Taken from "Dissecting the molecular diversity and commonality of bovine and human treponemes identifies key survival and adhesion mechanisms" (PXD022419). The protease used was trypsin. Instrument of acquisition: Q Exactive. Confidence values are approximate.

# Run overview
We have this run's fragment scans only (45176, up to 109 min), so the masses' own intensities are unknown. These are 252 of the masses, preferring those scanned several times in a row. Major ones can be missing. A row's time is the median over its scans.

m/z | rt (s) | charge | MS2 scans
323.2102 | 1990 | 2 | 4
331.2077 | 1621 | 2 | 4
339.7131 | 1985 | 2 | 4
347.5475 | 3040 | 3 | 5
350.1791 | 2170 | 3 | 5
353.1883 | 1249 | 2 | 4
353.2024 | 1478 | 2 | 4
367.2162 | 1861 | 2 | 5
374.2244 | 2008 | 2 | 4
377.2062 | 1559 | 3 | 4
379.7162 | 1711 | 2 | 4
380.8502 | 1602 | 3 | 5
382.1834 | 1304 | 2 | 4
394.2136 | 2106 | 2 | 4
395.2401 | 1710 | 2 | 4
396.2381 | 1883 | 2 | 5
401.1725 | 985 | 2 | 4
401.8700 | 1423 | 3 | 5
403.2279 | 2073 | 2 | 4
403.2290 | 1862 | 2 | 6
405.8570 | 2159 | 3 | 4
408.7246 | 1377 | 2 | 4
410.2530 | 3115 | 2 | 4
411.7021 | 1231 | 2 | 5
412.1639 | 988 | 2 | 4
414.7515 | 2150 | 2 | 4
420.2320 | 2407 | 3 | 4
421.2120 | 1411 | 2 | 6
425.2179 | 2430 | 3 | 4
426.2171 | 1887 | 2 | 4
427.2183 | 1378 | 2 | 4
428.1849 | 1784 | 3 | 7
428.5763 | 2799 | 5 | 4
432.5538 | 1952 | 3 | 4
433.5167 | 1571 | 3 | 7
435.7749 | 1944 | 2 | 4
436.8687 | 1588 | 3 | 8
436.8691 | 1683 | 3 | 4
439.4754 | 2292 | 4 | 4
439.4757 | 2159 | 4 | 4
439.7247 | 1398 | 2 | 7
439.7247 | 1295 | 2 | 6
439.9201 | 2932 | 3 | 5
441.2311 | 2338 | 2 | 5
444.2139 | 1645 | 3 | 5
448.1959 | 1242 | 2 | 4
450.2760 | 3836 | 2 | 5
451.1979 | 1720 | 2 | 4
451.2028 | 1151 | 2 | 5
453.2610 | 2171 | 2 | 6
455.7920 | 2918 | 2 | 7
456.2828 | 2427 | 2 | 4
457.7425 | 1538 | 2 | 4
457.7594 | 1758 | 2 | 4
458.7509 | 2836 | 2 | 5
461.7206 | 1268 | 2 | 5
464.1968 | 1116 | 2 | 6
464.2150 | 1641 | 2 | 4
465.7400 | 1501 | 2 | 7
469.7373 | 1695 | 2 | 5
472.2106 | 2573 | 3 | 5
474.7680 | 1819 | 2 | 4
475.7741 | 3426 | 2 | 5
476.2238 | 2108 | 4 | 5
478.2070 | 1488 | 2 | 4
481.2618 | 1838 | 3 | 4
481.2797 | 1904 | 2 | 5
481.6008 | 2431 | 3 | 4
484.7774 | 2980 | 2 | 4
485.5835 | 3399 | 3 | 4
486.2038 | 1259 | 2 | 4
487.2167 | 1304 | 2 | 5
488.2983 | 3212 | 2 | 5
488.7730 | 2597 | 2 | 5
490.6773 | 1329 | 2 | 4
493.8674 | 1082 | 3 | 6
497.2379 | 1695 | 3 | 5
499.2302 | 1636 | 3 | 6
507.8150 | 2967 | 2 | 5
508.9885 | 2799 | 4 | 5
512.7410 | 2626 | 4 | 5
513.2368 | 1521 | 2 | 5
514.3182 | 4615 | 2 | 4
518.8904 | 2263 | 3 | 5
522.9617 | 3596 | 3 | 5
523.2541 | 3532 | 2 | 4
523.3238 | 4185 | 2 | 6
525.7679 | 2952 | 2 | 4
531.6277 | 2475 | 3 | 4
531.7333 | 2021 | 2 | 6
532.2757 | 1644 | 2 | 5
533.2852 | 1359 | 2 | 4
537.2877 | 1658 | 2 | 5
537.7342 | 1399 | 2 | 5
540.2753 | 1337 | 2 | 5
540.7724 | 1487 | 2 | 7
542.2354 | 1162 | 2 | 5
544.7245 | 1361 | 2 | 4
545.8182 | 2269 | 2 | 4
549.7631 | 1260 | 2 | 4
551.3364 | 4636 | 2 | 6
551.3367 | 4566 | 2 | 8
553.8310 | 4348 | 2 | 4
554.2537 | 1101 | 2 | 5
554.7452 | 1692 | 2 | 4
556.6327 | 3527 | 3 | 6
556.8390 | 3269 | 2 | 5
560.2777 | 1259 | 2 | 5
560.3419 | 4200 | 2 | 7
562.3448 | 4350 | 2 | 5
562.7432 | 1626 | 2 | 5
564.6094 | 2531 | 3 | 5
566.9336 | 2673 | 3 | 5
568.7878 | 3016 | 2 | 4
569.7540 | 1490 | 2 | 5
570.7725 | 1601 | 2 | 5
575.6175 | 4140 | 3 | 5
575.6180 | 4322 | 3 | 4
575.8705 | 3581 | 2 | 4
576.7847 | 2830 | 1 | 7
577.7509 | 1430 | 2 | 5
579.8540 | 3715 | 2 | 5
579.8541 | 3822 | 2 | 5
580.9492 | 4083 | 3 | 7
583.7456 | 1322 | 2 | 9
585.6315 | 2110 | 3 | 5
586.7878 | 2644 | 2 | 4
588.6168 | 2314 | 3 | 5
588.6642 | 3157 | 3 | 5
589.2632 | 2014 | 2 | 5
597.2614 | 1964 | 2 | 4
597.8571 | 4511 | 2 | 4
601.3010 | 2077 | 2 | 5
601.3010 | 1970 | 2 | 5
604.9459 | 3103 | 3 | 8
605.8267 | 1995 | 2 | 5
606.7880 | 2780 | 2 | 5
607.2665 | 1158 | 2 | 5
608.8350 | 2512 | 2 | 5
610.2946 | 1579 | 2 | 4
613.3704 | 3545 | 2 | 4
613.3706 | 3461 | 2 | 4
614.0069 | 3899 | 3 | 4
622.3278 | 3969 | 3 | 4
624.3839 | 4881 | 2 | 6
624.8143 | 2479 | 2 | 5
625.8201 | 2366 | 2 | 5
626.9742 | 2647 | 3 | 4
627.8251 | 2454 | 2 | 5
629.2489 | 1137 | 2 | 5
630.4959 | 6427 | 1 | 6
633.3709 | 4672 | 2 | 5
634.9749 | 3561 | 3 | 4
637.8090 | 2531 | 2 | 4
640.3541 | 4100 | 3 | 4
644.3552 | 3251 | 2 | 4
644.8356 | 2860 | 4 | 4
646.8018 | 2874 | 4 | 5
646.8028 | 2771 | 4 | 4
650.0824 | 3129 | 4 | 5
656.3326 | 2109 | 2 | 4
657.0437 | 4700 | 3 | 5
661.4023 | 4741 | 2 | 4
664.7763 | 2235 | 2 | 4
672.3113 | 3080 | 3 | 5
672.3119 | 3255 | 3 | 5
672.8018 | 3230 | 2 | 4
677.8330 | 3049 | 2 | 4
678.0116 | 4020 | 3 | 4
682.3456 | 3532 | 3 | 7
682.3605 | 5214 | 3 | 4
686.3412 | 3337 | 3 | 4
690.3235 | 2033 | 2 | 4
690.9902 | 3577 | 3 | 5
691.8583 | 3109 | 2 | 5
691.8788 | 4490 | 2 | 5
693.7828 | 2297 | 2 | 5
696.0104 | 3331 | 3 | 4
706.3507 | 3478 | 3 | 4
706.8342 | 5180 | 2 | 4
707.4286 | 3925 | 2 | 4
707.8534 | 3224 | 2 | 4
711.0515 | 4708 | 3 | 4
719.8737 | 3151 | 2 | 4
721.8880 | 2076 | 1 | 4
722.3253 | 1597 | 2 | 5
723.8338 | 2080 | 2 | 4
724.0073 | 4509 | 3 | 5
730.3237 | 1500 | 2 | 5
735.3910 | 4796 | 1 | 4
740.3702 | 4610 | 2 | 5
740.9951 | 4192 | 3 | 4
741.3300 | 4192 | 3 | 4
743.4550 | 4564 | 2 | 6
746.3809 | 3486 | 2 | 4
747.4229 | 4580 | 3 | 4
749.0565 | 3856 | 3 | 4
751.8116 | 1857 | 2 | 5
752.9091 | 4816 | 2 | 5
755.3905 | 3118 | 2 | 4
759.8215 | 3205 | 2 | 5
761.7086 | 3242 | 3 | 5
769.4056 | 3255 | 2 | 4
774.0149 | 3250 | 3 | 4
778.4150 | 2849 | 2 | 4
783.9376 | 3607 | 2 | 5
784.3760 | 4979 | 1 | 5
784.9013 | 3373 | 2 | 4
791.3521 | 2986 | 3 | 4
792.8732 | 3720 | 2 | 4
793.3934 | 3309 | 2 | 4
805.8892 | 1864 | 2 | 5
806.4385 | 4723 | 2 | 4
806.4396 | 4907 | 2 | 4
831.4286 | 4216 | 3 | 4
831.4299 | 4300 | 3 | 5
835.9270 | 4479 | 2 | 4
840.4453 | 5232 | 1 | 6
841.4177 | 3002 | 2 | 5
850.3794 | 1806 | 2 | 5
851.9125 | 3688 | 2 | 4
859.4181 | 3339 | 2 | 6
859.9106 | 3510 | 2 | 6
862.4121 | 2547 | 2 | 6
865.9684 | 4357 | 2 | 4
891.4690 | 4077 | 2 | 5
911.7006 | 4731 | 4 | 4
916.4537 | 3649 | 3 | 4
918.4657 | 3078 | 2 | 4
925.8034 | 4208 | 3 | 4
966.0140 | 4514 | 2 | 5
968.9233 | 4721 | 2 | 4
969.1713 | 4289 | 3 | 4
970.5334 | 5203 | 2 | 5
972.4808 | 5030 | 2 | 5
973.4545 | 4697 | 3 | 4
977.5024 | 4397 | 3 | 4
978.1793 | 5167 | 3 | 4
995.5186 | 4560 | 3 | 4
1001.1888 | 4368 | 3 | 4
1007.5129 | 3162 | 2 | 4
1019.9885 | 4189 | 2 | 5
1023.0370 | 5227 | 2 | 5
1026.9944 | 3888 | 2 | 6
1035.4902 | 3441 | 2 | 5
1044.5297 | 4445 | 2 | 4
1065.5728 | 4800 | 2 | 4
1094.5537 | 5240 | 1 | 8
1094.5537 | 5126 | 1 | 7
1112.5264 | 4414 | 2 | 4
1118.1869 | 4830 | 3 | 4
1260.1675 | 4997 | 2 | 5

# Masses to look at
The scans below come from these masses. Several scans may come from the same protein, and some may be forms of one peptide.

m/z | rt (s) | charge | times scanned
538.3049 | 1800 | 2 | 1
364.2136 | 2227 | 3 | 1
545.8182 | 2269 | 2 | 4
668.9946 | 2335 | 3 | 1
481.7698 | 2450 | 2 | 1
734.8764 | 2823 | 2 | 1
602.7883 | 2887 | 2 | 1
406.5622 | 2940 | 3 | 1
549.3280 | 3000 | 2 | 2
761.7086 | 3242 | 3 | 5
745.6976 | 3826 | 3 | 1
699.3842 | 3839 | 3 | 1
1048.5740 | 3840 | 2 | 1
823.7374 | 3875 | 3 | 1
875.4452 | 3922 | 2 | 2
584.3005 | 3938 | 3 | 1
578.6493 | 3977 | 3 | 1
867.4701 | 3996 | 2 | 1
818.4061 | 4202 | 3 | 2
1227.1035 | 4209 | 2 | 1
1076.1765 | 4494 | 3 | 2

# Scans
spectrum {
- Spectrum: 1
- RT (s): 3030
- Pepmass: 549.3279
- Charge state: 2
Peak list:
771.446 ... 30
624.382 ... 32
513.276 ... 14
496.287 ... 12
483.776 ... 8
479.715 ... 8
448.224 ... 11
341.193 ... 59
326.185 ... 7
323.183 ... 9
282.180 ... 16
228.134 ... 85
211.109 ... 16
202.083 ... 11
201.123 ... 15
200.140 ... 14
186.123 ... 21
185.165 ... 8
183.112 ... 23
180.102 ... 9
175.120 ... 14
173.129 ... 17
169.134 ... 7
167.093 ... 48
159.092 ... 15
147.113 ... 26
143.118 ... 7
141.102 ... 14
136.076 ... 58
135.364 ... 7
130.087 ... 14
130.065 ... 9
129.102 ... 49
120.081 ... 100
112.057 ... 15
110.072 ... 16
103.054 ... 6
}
Peptide call: not identified

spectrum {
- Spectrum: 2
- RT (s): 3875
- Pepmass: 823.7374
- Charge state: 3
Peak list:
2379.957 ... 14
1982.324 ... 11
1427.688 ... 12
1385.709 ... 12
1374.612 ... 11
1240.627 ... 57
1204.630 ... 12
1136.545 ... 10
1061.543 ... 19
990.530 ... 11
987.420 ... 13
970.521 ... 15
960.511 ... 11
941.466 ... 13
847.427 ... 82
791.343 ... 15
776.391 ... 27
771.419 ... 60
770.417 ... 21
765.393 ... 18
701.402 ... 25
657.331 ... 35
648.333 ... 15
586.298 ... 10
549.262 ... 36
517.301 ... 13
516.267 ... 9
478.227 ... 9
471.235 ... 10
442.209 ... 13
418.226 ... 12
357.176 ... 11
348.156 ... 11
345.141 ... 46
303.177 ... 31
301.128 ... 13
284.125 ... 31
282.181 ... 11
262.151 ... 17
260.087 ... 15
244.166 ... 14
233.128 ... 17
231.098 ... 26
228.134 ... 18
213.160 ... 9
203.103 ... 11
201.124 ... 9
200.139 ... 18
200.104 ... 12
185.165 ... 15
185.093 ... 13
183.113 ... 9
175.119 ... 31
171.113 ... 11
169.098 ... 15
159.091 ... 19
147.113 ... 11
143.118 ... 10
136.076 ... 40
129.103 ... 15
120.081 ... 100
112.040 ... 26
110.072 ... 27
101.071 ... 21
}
Peptide call: TENLEFGTGAVAAM[Oxidation]TLAQVASESR - 99%
From: Lipoprotein (TPE_0459, S5ZSA3, Treponema pedis)
Ions assigned:
- 120.08: immonium F
- 847.43: y8
- 345.14: b3
- 549.26: y5
- 175.12: y1
- 776.39: y7
- 231.10: b2
- 101.07: immonium Q
- 228.13: int(GAV)
- 262.15: y2
- 648.33: y6
- 203.10: a2
- 357.18: int(ENL)
- 960.51: y9
- 478.23: y4

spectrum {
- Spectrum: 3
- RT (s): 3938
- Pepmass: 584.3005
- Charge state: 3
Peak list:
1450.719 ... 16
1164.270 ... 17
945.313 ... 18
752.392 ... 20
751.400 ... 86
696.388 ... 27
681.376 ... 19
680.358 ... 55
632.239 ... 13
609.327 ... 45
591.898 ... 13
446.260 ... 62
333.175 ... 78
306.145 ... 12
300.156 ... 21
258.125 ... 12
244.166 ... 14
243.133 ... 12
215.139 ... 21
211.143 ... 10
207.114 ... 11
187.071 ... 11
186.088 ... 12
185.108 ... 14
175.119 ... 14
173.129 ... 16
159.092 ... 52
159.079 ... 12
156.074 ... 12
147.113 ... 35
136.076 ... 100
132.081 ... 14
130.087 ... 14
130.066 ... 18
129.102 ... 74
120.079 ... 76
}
Peptide call: WAANASLGDIAAYLGEK selected as M+1 - 90%
From: Lipoprotein (TPE_0459, S5ZSA3, Treponema pedis)
Ions assigned:
- 136.08: immonium Y
- 751.40: y7
- 333.18: y3
- 129.10: y1-H2O
- 446.26: y4
- 680.36: y6
- 159.09: immonium W
- 609.33: y5
- 147.11: y1
- 300.16: int(DIA)
- 130.07: y2-NH3(2+)
- 130.09: y1-NH3
- 306.15: int(AAY)
- 186.09: int(AN)
- 258.13: b2
- 187.07: int(GE)

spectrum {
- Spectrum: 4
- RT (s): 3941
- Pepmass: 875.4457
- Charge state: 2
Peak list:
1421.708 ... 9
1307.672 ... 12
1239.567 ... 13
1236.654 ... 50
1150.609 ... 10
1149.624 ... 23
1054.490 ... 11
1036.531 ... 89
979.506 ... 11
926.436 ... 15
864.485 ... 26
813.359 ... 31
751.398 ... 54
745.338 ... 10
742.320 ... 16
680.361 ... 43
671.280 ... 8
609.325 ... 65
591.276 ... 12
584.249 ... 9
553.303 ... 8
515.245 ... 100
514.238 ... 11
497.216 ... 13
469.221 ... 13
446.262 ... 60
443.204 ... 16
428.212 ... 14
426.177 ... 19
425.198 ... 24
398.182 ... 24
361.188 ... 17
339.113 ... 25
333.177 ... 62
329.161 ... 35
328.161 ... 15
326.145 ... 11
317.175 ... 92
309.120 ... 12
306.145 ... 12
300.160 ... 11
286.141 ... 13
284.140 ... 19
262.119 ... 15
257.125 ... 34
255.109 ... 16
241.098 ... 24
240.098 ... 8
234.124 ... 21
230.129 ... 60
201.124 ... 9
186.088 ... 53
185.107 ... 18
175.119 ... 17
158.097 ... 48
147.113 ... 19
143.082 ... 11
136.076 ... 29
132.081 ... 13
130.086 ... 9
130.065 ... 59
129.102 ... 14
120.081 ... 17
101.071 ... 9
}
Peptide call: WAANASLGDIAAYLGEK - 99%
From: Lipoprotein (TPE_0459, S5ZSA3, Treponema pedis)
Ions assigned:
- 1036.53: y10
- 609.33: y5
- 333.18: y3
- 230.13: a2
- 446.26: y4
- 751.40: y7
- 186.09: int(AN)
- 1236.65: y12
- 680.36: y6
- 329.16: b3
- 257.13: int(AAN)
- 136.08: immonium Y
- 864.49: y8
- 425.20: b4-H2O
- 1149.62: y11
- 426.18: b4-NH3
- 147.11: y1
- 443.20: b4
- 328.16: int(AANA)
- 129.10: y1-H2O
- 497.22: b5-NH3
- 286.14: int(LGD)
- 1307.67: y13
- 306.15: int(AAY)
- 514.24: b5
- 979.51: y9
- 143.08: int(AA)
- 130.09: y1-NH3
- 584.25: b6-NH3
- 201.12: int(SL)

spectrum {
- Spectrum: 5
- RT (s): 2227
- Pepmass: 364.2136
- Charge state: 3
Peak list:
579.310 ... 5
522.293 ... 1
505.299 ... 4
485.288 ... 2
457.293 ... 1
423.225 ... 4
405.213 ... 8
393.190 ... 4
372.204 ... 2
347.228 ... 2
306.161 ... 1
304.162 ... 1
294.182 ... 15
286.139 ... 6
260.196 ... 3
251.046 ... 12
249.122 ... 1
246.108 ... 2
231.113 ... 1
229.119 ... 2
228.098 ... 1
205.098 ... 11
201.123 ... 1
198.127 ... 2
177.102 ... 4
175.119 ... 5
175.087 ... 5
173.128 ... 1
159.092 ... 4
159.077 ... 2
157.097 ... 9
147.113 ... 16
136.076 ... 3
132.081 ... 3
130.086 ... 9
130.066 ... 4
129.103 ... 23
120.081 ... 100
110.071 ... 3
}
Peptide call: KGWITSASLK - 99%
From: Lipoprotein (TPE_0459, S5ZSA3, Treponema pedis)
Ions assigned:
- 129.10: y1-H2O
- 147.11: y1
- 130.09: y1-NH3
- 505.30: y5
- 159.09: immonium W
- 260.20: y2
- 347.23: y3
- 372.20: b3
- 485.29: b4
- 457.29: a4
- 201.12: y4-NH3(2+)

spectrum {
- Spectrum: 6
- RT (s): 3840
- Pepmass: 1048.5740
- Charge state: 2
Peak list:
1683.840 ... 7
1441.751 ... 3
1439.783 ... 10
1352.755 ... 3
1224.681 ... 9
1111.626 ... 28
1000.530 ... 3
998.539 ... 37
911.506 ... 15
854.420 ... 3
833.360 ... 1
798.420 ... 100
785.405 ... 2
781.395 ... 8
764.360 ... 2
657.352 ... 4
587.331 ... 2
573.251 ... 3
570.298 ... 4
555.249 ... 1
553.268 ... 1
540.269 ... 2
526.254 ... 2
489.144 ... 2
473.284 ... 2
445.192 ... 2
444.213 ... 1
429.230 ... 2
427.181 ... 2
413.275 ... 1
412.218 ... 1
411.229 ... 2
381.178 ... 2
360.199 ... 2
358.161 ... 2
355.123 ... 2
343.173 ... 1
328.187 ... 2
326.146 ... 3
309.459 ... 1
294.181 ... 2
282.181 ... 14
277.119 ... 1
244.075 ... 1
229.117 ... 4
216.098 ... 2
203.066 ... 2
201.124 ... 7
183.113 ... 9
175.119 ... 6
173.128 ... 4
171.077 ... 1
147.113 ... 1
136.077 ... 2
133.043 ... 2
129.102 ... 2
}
Peptide call: VTVLDESQLLSIPNNLNAR - 99%
From: Lipoprotein (TPE_0459, S5ZSA3, Treponema pedis)
Ions assigned:
- 798.42: y7
- 998.54: y9
- 1111.63: y10
- 911.51: y8
- 282.18: b3-H2O
- 1439.78: y13
- 183.11: b2-H2O
- 781.40: y7-NH3
- 201.12: b2
- 175.12: y1
- 173.13: a2
- 570.30: y5-NH3
- 657.35: b6
- 229.12: int(LD)
- 854.42: b8-H2O
- 1352.76: y12
- 326.15: int(PNN)
- 360.20: y3
- 358.16: int(LDE)
- 587.33: y5
- 216.10: int(SQ)
- 445.19: int(LDES)
- 473.28: y4
- 328.19: int(VLD)
- 412.22: int(SIPN)
- 413.28: b4
- 343.17: y3-NH3

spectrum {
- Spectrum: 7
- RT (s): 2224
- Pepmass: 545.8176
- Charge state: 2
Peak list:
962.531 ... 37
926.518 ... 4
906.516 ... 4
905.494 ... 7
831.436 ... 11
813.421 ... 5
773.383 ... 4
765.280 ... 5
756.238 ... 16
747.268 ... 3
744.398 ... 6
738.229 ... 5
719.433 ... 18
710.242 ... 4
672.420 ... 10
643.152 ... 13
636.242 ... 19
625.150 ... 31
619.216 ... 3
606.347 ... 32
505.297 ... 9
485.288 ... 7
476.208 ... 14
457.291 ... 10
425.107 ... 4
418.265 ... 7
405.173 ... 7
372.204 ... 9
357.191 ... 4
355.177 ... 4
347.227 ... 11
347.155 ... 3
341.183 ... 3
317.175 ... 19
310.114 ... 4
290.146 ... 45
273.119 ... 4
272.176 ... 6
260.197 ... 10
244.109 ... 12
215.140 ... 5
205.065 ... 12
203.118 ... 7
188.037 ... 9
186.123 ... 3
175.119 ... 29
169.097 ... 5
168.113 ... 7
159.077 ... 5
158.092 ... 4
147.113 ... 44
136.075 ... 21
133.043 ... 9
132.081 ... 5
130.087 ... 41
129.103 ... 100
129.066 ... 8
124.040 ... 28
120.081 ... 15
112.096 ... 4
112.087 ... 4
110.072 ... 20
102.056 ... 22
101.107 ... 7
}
The same neutral mass as scan 5, in a different charge state and at about the same time. Recurring here: scan 5's b3, b4, y1, y2, y3 and y5.
Peptide call: KGWITSASLK - 99%
From: Lipoprotein (TPE_0459, S5ZSA3, Treponema pedis)
Ions assigned:
- 129.10: y1-H2O
- 147.11: y1
- 130.09: y1-NH3
- 962.53: y9
- 606.35: y6
- 719.43: y7
- 347.23: y3
- 831.44: b8
- 260.20: y2
- 457.29: a4
- 372.20: b3
- 505.30: y5
- 418.27: y4
- 101.11: a1
- 168.11: b2-H2O
- 485.29: b4
- 744.40: b7
- 169.10: b2-NH3
- 813.42: b8-H2O
- 355.18: b3-NH3
- 357.19: int(GWI)
- 926.52: b9-H2O
- 186.12: b2
- 347.16: int(TSAS)

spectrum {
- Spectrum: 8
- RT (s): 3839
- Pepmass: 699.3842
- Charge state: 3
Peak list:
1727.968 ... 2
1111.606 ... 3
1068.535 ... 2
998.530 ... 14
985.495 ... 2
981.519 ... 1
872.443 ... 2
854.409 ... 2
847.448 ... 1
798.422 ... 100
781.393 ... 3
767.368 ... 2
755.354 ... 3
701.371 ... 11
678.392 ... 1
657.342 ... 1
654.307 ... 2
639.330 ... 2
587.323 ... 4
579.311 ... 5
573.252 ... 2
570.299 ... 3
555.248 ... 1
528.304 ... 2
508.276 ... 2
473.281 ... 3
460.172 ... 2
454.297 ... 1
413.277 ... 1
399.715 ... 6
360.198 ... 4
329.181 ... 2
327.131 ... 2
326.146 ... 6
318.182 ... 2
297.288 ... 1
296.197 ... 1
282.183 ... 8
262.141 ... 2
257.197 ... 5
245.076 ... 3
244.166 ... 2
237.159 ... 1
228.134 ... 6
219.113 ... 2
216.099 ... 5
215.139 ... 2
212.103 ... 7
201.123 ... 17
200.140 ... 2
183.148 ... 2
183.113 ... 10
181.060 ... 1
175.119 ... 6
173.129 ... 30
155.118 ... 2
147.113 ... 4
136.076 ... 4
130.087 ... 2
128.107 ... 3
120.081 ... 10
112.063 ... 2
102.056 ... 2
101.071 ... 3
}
The same neutral mass as scan 6, in a different charge state and at about the same time. Shared peaks include that scan's b6, y1, y3, y4, y5, y7, y9 and y10.
Peptide call: VTVLDESQLLSIPNNLNAR - 99%
From: Lipoprotein (TPE_0459, S5ZSA3, Treponema pedis)
Ions assigned:
- 798.42: y7
- 173.13: a2
- 201.12: b2
- 998.53: y9
- 701.37: y6
- 183.11: b2-H2O
- 282.18: b3-H2O
- 212.10: int(PN)
- 175.12: y1
- 399.72: y7(2+)
- 326.15: int(PNN)
- 228.13: int(NL)
- 216.10: int(SQ)
- 587.32: y5
- 360.20: y3
- 570.30: y5-NH3
- 781.39: y7-NH3
- 101.07: immonium Q
- 1111.61: y10
- 473.28: y4
- 245.08: int(DE)
- 329.18: int(SQL)
- 102.06: immonium E
- 639.33: b6-H2O
- 200.14: int(NL-CO)
- 854.41: b8-H2O
- 528.30: b5
- 872.44: b8
- 657.34: b6
- 981.52: y9-NH3
- 413.28: b4

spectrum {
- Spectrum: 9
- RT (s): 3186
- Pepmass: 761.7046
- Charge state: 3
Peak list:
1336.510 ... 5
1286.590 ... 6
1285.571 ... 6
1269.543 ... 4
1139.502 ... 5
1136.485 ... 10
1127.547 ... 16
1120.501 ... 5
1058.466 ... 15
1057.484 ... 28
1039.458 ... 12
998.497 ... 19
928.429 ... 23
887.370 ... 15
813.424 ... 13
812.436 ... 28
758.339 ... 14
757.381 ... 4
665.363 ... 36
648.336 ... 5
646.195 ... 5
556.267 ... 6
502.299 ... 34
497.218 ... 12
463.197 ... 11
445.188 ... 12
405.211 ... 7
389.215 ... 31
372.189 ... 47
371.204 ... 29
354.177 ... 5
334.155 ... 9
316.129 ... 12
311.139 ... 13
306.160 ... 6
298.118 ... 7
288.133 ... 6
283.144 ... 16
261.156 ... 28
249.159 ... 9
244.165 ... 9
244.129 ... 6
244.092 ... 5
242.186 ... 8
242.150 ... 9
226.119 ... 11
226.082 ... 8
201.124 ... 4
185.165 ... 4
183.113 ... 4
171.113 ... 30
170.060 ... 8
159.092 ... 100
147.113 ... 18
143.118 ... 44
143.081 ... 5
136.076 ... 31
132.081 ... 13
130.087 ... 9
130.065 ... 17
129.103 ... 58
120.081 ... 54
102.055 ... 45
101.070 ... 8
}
Peptide call: AVLKDDDGNEVEWFYIQNK - 99%
From: Lipoprotein (TPE_0459, S5ZSA3, Treponema pedis)
Ions assigned:
- 159.09: immonium W
- 129.10: y1-H2O
- 120.08: immonium F
- 372.19: y3-NH3
- 102.06: immonium E
- 143.12: a2
- 665.36: y5
- 502.30: y4
- 389.22: y3
- 136.08: immonium Y
- 171.11: b2
- 371.20: y3-H2O
- 261.16: y2
- 1057.48: b10
- 812.44: y6
- 928.43: b9
- 147.11: y1
- 283.14: int(FY-CO)
- 1127.55: y8
- 311.14: int(FY)
- 497.22: int(WFY)
- 316.13: int(EW)
- 445.19: int(EWF-H2O)
- 463.20: int(EWF)
- 334.16: int(WF)
- 130.09: y1-NH3
- 242.15: int(IQ)
- 226.08: int(NE-H2O)
- 101.07: immonium Q
- 242.19: int(LK)
- 405.21: int(YIQ)
- 298.12: int(EW-H2O)
- 288.13: int(EW-CO)
- 306.16: int(WF-CO)
- 244.13: y2-NH3
- 648.34: y5-NH3
- 244.09: int(NE)
- 757.38: b7

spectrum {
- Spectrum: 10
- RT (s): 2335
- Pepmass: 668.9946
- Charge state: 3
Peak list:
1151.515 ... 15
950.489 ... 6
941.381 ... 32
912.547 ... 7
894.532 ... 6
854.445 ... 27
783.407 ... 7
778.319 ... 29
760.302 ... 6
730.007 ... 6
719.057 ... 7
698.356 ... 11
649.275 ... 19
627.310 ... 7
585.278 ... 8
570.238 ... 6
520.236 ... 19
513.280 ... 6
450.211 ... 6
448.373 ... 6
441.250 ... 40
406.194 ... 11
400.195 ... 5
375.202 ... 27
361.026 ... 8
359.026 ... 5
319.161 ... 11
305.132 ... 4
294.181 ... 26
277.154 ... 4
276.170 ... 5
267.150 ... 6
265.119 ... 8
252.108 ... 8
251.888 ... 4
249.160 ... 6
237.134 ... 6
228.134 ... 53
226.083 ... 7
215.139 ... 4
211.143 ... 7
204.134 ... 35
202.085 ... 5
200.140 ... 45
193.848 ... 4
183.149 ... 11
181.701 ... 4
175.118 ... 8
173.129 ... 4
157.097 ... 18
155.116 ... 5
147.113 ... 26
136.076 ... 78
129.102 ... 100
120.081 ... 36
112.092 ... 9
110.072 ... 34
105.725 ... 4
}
Peptide call: GVIYVHNAPLYEENSDGK - 99%
From: Lipoprotein (TPE_0459, S5ZSA3, Treponema pedis)
Ions assigned:
- 129.10: a2
- 136.08: immonium Y
- 204.13: y2
- 110.07: immonium H
- 941.38: y8
- 778.32: y7
- 854.45: b8
- 147.11: y1
- 649.28: y6
- 520.24: y5
- 157.10: b2
- 1151.52: y10
- 406.19: y4
- 319.16: y3
- 183.15: int(PL-CO)
- 252.11: y5-NH3(2+)
- 783.41: b7
- 211.14: int(PL)
- 237.13: int(VH)
- 249.16: int(IY-CO)
- 760.30: y7-H2O
- 513.28: int(IYVH)
- 400.20: int(YVH)
- 277.15: int(IY)

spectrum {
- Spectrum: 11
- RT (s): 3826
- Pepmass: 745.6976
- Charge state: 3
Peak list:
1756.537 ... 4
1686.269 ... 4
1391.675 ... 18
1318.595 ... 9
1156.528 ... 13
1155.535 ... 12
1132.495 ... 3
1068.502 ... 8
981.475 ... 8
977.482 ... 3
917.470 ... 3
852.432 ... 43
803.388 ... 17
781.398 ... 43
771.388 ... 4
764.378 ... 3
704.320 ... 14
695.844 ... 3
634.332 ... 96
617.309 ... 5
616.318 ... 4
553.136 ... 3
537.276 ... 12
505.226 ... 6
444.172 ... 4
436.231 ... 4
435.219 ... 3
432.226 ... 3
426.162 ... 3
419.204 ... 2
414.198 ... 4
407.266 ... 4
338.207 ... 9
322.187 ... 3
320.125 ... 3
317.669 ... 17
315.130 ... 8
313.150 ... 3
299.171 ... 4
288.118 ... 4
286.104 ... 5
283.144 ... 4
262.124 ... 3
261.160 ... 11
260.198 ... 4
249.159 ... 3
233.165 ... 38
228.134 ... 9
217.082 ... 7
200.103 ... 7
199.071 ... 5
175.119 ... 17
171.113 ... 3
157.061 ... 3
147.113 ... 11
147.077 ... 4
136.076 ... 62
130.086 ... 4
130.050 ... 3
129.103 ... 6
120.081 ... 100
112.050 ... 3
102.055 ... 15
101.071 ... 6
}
Peptide call: none found

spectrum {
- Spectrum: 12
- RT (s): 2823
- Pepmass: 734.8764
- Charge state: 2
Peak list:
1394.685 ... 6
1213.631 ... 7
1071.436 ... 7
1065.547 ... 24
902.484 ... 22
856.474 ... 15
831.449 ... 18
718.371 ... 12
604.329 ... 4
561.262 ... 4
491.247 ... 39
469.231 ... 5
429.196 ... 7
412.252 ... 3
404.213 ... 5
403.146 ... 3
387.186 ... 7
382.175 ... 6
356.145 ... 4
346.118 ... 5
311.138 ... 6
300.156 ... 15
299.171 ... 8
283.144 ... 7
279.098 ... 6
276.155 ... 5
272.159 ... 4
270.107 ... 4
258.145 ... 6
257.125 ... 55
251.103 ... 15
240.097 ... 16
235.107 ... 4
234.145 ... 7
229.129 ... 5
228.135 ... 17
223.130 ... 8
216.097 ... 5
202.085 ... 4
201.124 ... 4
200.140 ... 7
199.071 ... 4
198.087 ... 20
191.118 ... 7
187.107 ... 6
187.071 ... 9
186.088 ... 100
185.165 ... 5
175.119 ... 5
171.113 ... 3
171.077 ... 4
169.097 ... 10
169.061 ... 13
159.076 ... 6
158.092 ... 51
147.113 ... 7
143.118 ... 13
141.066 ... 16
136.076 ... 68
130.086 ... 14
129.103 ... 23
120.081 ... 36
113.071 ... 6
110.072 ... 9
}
Peptide call: NAAFYALNISQEK - 99%
From: Pyridine nucleotide-disulfide oxidoreductase (TPE_2252, S6A4S5, Treponema pedis)
Ions assigned:
- 186.09: b2
- 136.08: immonium Y
- 257.13: b3
- 158.09: a2
- 491.25: y4
- 120.08: immonium F
- 1065.55: b10
- 129.10: y1-H2O
- 902.48: y8
- 198.09: int(SQ-H2O)
- 831.45: y7
- 228.14: int(LN)
- 240.10: b3-NH3
- 130.09: y1-NH3
- 169.06: b2-NH3
- 718.37: y6
- 299.17: int(ALN)
- 200.14: int(LN-CO)
- 387.19: y3-NH3
- 147.11: y1
- 283.14: int(FY-CO)
- 311.14: int(FY)
- 382.18: int(AFY)
- 258.15: y2-H2O
- 404.21: y3
- 276.16: y2
- 229.13: a3
- 216.10: int(SQ)
- 235.11: int(YA)
- 201.12: int(IS)
- 604.33: y5
- 412.25: int(ALNI)

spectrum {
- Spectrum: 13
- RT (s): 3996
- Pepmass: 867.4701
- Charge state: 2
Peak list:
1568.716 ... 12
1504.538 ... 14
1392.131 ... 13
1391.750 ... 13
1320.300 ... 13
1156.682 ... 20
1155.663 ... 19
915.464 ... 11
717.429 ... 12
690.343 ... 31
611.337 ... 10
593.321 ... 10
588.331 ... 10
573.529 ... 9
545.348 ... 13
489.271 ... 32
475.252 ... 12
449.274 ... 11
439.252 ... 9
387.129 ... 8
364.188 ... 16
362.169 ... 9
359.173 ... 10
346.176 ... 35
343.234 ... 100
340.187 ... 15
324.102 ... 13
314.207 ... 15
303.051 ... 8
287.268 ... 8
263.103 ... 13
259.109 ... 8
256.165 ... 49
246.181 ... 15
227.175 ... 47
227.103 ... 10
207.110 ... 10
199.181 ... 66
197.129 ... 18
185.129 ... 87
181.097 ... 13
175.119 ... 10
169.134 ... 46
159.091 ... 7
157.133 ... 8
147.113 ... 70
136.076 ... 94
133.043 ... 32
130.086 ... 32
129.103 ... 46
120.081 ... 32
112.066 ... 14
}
Peptide call: IAAYC[Carbamidomethyl]PELVTAWIVK - 99%
From: Lipoprotein (TPE_0459, S5ZSA3, Treponema pedis)
Ions assigned:
- 136.08: immonium Y
- 185.13: b2
- 147.11: y1
- 256.17: b3
- 129.10: y1-H2O
- 133.04: immonium C(cam)
- 130.09: y1-NH3
- 1155.66: y10
- 340.19: int(PEL)
- 314.21: int(LVT)
- 246.18: y2
- 545.35: y4
- 717.43: y6
- 611.34: int(PELVTA)
- 359.17: int(TAW)
- 439.25: int(PELV)
- 157.13: a2
- 159.09: immonium W

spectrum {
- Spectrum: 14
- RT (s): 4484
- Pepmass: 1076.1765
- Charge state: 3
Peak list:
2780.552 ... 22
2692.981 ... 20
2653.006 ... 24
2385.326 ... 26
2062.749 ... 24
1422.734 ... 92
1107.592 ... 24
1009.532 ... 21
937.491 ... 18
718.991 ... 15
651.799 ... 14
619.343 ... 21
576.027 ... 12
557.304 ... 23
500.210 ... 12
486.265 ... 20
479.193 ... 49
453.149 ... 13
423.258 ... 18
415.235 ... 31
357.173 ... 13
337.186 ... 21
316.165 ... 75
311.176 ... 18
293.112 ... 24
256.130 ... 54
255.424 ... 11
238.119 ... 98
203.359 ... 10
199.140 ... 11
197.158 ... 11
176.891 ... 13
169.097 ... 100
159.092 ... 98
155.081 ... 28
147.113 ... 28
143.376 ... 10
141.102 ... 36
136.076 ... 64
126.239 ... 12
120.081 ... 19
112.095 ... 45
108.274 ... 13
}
Peptide call: EYWIQDYC[Carbamidomethyl]YEPGTVPAFVAAQDTVLYK - 90%
From: Lipoprotein (TPE_0459, S5ZSA3, Treponema pedis)
Ions assigned:
- 238.12: int(PGT-H2O)
- 159.09: immonium W
- 1422.73: y13
- 316.17: int(PAF)
- 136.08: immonium Y
- 256.13: int(PGT)
- 479.19: b3
- 415.24: int(VPAF)
- 147.11: y1
- 293.11: b2
- 1107.59: y10
- 557.30: int(PAFVAA)
- 486.27: int(PAFVA)
- 120.08: immonium F
- 423.26: y3
- 937.49: y8
- 357.17: int(IQD)

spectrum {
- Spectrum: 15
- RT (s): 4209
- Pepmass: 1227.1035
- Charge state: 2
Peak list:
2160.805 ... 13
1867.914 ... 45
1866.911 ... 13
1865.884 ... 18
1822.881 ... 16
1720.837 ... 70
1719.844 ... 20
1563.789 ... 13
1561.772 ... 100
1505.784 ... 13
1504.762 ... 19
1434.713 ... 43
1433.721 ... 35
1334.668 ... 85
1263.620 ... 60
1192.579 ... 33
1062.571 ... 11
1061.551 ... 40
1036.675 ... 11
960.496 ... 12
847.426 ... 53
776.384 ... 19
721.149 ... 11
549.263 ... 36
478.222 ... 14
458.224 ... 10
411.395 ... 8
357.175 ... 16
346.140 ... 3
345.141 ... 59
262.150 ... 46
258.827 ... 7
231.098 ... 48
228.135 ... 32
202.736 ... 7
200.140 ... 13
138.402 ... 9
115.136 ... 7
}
Relative to scan 2, this peptide measures about 16.00 Da lighter. Shared peaks include scan 2's b2, b3, y2, y4, y5, y7, y8 and y9.
Peptide call: TENLEFGTGAVAAMTLAQVASESR - 99%
From: Lipoprotein (TPE_0459, S5ZSA3, Treponema pedis)
Ions assigned:
- 1561.77: y16
- 1334.67: y13
- 1263.62: y12
- 345.14: b3
- 847.43: y8
- 231.10: b2
- 262.15: y2
- 1434.71: y14 M+1
- 1061.55: y10
- 549.26: y5
- 1433.72: y14
- 1192.58: y11
- 228.14: int(NL)
- 1719.84: y18
- 1504.76: y15
- 776.38: y7
- 357.18: int(ENL)
- 478.22: y4
- 200.14: int(NL-CO)
- 1866.91: y19
- 960.50: y9
- 458.22: b4

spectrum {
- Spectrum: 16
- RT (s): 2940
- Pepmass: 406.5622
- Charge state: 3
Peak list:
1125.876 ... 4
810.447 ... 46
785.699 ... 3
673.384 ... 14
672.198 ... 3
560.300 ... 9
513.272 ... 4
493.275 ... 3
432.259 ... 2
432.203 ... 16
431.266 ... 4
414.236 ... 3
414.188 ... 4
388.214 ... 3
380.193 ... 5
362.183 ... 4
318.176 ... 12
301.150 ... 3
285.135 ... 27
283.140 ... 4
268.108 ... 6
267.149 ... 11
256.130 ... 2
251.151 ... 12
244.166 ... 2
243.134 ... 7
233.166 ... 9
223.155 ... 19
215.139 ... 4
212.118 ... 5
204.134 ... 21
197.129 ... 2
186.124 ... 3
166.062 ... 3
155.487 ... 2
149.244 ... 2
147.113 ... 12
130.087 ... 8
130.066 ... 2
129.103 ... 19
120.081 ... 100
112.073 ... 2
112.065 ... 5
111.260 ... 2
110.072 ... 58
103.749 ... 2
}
Peptide call: IFFHIELNGK - 99%
From: Lipoprotein (TPE_0459, S5ZSA3, Treponema pedis)
Ions assigned:
- 120.08: immonium F
- 110.07: immonium H
- 810.45: y7
- 285.14: int(FH)
- 204.13: y2
- 129.10: y1-H2O
- 223.16: int(HI-CO)
- 432.20: int(FFH)
- 673.38: y6
- 147.11: y1
- 251.15: int(HI)
- 318.18: y3
- 233.17: a2
- 560.30: y5
- 130.09: y1-NH3
- 243.13: int(IE)
- 380.19: int(HIE)
- 362.18: int(HIE-H2O)
- 215.14: int(IE-CO)
- 431.27: y4
- 493.28: int(HIEL)
- 186.12: y2-H2O
- 301.15: y3-NH3
- 414.24: y4-NH3

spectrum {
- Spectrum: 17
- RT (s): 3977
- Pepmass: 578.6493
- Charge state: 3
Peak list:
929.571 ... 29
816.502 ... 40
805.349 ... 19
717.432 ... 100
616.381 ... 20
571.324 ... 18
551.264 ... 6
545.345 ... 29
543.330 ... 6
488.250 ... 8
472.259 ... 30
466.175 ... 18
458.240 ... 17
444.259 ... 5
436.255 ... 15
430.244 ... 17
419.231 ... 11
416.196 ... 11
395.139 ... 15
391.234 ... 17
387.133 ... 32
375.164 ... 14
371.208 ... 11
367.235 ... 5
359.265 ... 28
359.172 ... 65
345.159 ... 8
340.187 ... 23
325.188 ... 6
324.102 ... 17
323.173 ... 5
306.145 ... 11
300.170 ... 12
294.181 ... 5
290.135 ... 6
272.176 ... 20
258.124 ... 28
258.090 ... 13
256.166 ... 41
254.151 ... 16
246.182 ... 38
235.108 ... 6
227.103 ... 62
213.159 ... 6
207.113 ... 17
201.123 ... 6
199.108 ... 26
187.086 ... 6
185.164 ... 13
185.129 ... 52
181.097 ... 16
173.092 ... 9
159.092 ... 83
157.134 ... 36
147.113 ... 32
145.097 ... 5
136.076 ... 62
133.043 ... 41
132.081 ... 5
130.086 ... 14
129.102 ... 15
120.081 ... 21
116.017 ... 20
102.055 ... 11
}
Same neutral mass as scan 13, in a different charge state and at about the same time. The peaks in common include scan 13's b2, b3, y1, y2, y4 and y6.
Peptide call: IAAYC[Carbamidomethyl]PELVTAWIVK - 99%
From: Lipoprotein (TPE_0459, S5ZSA3, Treponema pedis)
Ions assigned:
- 717.43: y6
- 159.09: immonium W
- 359.17: int(TAW)
- 136.08: immonium Y
- 227.10: int(PE)
- 185.13: b2
- 256.17: b3
- 133.04: immonium C(cam)
- 816.50: y7
- 246.18: y2
- 157.13: a2
- 387.13: int(C[Carbamidomethyl]PE)
- 147.11: y1
- 472.26: int(TAWI)
- 929.57: y8
- 545.35: y4
- 258.12: int(AW)
- 359.27: y3
- 199.11: int(PE-CO)
- 340.19: int(PEL)
- 272.18: int(WI-CO)
- 616.38: y5
- 805.35: b7
- 466.18: int(AAYC[Carbamidomethyl])
- 458.24: int(VTAW)
- 324.10: int(YC[Carbamidomethyl])
- 207.11: int(AY-CO)
- 391.23: a4
- 129.10: y1-H2O
- 395.14: int(AYC[Carbamidomethyl])
- 130.09: y1-NH3
- 258.09: int(C[Carbamidomethyl]P)
- 185.16: int(LV-CO)
- 300.17: int(WI)
- 419.23: b4
- 306.15: int(AAY)
- 371.21: int(AWI)
- 102.06: immonium E
- 173.09: int(TA)
- 235.11: int(AY)
- 213.16: int(LV)
- 201.12: int(VT)
- 145.10: int(TA-CO)

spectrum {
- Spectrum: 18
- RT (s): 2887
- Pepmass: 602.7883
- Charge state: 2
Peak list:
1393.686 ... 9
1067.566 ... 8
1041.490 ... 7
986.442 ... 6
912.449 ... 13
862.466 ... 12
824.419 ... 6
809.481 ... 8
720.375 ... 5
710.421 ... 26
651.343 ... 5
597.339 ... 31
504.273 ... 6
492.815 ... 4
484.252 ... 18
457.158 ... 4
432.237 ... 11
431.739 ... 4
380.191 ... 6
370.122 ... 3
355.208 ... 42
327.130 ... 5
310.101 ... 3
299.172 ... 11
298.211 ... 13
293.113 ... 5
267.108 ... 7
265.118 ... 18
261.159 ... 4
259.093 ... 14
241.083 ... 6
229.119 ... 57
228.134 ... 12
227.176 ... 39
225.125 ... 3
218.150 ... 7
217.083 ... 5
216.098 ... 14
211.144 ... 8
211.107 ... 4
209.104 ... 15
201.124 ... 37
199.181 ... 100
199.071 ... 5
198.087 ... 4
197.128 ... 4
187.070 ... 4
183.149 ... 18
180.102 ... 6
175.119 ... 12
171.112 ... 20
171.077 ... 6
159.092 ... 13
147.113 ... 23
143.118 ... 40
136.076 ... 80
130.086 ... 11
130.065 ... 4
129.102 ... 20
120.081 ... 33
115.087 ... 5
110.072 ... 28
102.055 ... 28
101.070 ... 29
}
Peptide call: YENFFLSER - 55%
From: Uncharacterized protein (TPE_0737, S5ZYR2, Treponema pedis), if the peptide is right
Ions assigned:
- 136.08: immonium Y
- 120.08: immonium F
- 102.06: immonium E
- 265.12: a2
- 912.45: y7
- 175.12: y1
- 1041.49: y8
- 504.27: y4
- 651.34: y5
- 293.11: b2
Probably co-isolated: LIAVQSEEEVLLEHAK (3+), giving y1 147.11, y2 218.15, b2 227.18, b3 298.21, y3 355.21, y7 809.48, y9 1067.57

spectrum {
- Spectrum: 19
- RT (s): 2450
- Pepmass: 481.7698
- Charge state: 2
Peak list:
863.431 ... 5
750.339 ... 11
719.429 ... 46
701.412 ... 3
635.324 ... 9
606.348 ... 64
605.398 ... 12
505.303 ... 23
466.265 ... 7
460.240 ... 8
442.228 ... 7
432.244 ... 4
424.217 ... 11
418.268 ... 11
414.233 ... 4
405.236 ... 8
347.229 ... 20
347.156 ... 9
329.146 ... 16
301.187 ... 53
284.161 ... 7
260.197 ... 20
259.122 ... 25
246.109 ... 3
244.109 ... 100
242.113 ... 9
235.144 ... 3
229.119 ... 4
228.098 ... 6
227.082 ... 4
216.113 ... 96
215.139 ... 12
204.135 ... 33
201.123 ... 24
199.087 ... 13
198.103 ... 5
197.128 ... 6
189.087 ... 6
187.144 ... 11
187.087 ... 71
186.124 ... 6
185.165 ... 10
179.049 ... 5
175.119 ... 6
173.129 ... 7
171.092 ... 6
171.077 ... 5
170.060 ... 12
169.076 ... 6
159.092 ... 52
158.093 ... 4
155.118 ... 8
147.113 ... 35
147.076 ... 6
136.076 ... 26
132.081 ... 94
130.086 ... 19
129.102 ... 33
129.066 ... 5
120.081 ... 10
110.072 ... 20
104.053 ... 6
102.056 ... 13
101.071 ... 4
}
Against scan 5, this peptide measures about 128.09 Da lighter. Shared peaks include scan 5's y1, y2, y3 and y5. Shifted by that mass: that scan's b3 to 244.11 (b2 here).
Peptide call: GWITSASLK - 99%
From: Lipoprotein (TPE_0459, S5ZSA3, Treponema pedis)
Ions assigned:
- 244.11: b2
- 216.11: a2
- 606.35: y6
- 159.09: immonium W
- 719.43: y7
- 147.11: y1
- 129.10: y1-H2O
- 201.12: y4-NH3(2+)
- 505.30: y5
- 347.23: y3
- 260.20: y2
- 130.09: y1-NH3
- 215.14: int(IT)
- 418.27: y4
- 187.14: int(IT-CO)
- 347.16: int(TSAS)
- 189.09: int(TS)
- 197.13: int(IT-H2O)
- 228.10: int(SAS-H2O)
- 171.08: int(TS-H2O)
- 246.11: int(SAS)
- 701.41: y7-H2O

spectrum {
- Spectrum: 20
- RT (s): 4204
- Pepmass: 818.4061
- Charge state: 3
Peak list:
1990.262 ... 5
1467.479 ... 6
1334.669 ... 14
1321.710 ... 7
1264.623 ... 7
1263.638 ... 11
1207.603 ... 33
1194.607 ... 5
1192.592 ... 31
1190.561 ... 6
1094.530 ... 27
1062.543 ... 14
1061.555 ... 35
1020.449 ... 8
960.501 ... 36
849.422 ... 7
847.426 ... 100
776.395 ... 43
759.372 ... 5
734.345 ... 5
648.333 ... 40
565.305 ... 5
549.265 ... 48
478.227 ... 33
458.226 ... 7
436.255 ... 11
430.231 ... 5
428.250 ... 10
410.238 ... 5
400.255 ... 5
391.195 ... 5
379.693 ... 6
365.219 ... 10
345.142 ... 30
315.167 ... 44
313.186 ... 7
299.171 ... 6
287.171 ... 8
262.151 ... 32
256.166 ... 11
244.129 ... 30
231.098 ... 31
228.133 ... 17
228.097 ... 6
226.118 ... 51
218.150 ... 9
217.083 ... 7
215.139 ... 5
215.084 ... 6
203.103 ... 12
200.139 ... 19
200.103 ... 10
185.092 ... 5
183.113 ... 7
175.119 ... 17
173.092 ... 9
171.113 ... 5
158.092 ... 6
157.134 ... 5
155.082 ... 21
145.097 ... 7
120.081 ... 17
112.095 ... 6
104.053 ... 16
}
The same neutral mass as scan 15, in a different charge state and at about the same time. Recurring here: scan 15's y5, y7, y8, y9, y10, y11, y12 and y13.
Peptide call: TENLEFGTGAVAAMTLAQVASESR - 99%
From: Lipoprotein (TPE_0459, S5ZSA3, Treponema pedis)
Ions assigned:
- 847.43: y8
- 549.27: y5
- 776.40: y7
- 648.33: y6
- 960.50: y9
- 1061.56: y10
- 478.23: y4
- 262.15: y2
- 1192.59: y11
- 231.10: b2
- 345.14: b3
- 200.14: int(NL-CO)
- 228.13: int(NL)
- 175.12: y1
- 120.08: immonium F
- 104.05: immonium M
- 1334.67: y13
- 203.10: a2
- 1263.64: y12
- 200.10: int(AQ)
- 1020.45: b10
- 313.19: int(LAQ)
- 458.23: b4
- 217.08: int(SE)
- 379.69: y7-H2O(2+)
- 158.09: y1-NH3
- 299.17: int(AQV)
- 1190.56: b12
- 391.20: y3
- 734.35: b6
- 430.23: a4
- 759.37: y7-NH3
- 171.11: int(AV)
- 215.14: int(TL)
Probably co-isolated: ATAAILSDVLDEAFAK (2+), giving b2 173.09, y2 218.15, b3 244.13, b4 315.17, y3 365.22, b5 428.25, y4 436.26

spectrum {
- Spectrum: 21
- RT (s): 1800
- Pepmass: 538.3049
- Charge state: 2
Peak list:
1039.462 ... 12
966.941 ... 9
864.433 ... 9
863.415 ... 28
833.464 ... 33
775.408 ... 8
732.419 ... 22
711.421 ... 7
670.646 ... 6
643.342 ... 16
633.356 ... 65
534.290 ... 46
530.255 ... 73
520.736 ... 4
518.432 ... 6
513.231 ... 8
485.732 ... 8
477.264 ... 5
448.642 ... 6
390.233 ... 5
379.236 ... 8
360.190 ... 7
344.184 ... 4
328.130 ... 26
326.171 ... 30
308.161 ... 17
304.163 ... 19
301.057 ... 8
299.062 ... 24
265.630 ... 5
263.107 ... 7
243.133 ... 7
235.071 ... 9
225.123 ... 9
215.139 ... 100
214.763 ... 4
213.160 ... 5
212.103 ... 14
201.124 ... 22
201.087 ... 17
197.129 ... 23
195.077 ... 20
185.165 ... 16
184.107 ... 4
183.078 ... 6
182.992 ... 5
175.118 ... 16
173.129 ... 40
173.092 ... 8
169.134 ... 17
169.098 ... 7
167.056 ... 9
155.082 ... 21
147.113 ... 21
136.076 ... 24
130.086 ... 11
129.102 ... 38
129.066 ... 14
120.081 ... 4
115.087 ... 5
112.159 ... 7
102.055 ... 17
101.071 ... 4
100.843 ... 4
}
Peptide call: EITVVGSSGVK - 99%
From: Pyridine nucleotide-disulfide oxidoreductase (TPE_2252, S6A4S5, Treponema pedis)
Ions assigned:
- 215.14: a2
- 633.36: y7
- 534.29: y6
- 129.10: y1-H2O
- 833.46: y9
- 326.17: b3-H2O
- 732.42: y8
- 147.11: y1
- 102.06: a1
- 130.09: y1-NH3
- 225.12: b2-H2O
- 243.13: b2
- 477.26: y5
- 390.23: y4
- 344.18: b3

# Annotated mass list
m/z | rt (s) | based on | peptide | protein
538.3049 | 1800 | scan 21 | EITVVGSSGVK | Pyridine nucleotide-disulfide oxidoreductase (S6A4S5)
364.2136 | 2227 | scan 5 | KGWITSASLK | Lipoprotein (S5ZSA3)
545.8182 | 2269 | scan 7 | KGWITSASLK | Lipoprotein (S5ZSA3)
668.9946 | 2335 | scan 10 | GVIYVHNAPLYEENSDGK | Lipoprotein (S5ZSA3)
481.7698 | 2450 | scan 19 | GWITSASLK | Lipoprotein (S5ZSA3)
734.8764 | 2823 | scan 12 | NAAFYALNISQEK | Pyridine nucleotide-disulfide oxidoreductase (S6A4S5)
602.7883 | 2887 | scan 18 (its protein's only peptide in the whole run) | YENFFLSER (uncertain) | Uncharacterized protein (S5ZYR2), if the peptide is right (rests on one peptide)
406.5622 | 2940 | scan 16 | IFFHIELNGK | Lipoprotein (S5ZSA3)
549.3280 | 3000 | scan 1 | unlabelled | -
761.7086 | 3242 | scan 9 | AVLKDDDGNEVEWFYIQNK | Lipoprotein (S5ZSA3)
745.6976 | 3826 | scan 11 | unlabelled | -
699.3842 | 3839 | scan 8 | VTVLDESQLLSIPNNLNAR | Lipoprotein (S5ZSA3)
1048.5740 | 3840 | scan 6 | VTVLDESQLLSIPNNLNAR | Lipoprotein (S5ZSA3)
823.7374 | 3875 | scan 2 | TENLEFGTGAVAAM[Oxidation]TLAQVASESR | Lipoprotein (S5ZSA3)
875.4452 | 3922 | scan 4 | WAANASLGDIAAYLGEK | Lipoprotein (S5ZSA3)
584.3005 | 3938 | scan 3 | WAANASLGDIAAYLGEK selected as M+1 | Lipoprotein (S5ZSA3)
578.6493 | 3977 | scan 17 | IAAYC[Carbamidomethyl]PELVTAWIVK | Lipoprotein (S5ZSA3)
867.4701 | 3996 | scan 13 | IAAYC[Carbamidomethyl]PELVTAWIVK | Lipoprotein (S5ZSA3)
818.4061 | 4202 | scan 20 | TENLEFGTGAVAAMTLAQVASESR | Lipoprotein (S5ZSA3)
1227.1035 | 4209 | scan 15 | TENLEFGTGAVAAMTLAQVASESR | Lipoprotein (S5ZSA3)
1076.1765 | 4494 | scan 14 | EYWIQDYC[Carbamidomethyl]YEPGTVPAFVAAQDTVLYK | Lipoprotein (S5ZSA3)

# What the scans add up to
- Scans 2, 3, 4, 5, 6, 7, 8, 9, 10, 13, 14, 15, 16, 17, 19 and 20: 10 peptides of Lipoprotein (TPE_0459, S5ZSA3, Treponema pedis). These scans cover residues 67-84, 87-103, 115-151, 191-205, 211-234, 286-304, 321-339 and 342-351 of its 353 residues.
- Scans 12 and 21: 2 peptides of Pyridine nucleotide-disulfide oxidoreductase (TPE_2252, S6A4S5, Treponema pedis). These scans cover residues 99-109 and 320-332 of its 426 residues.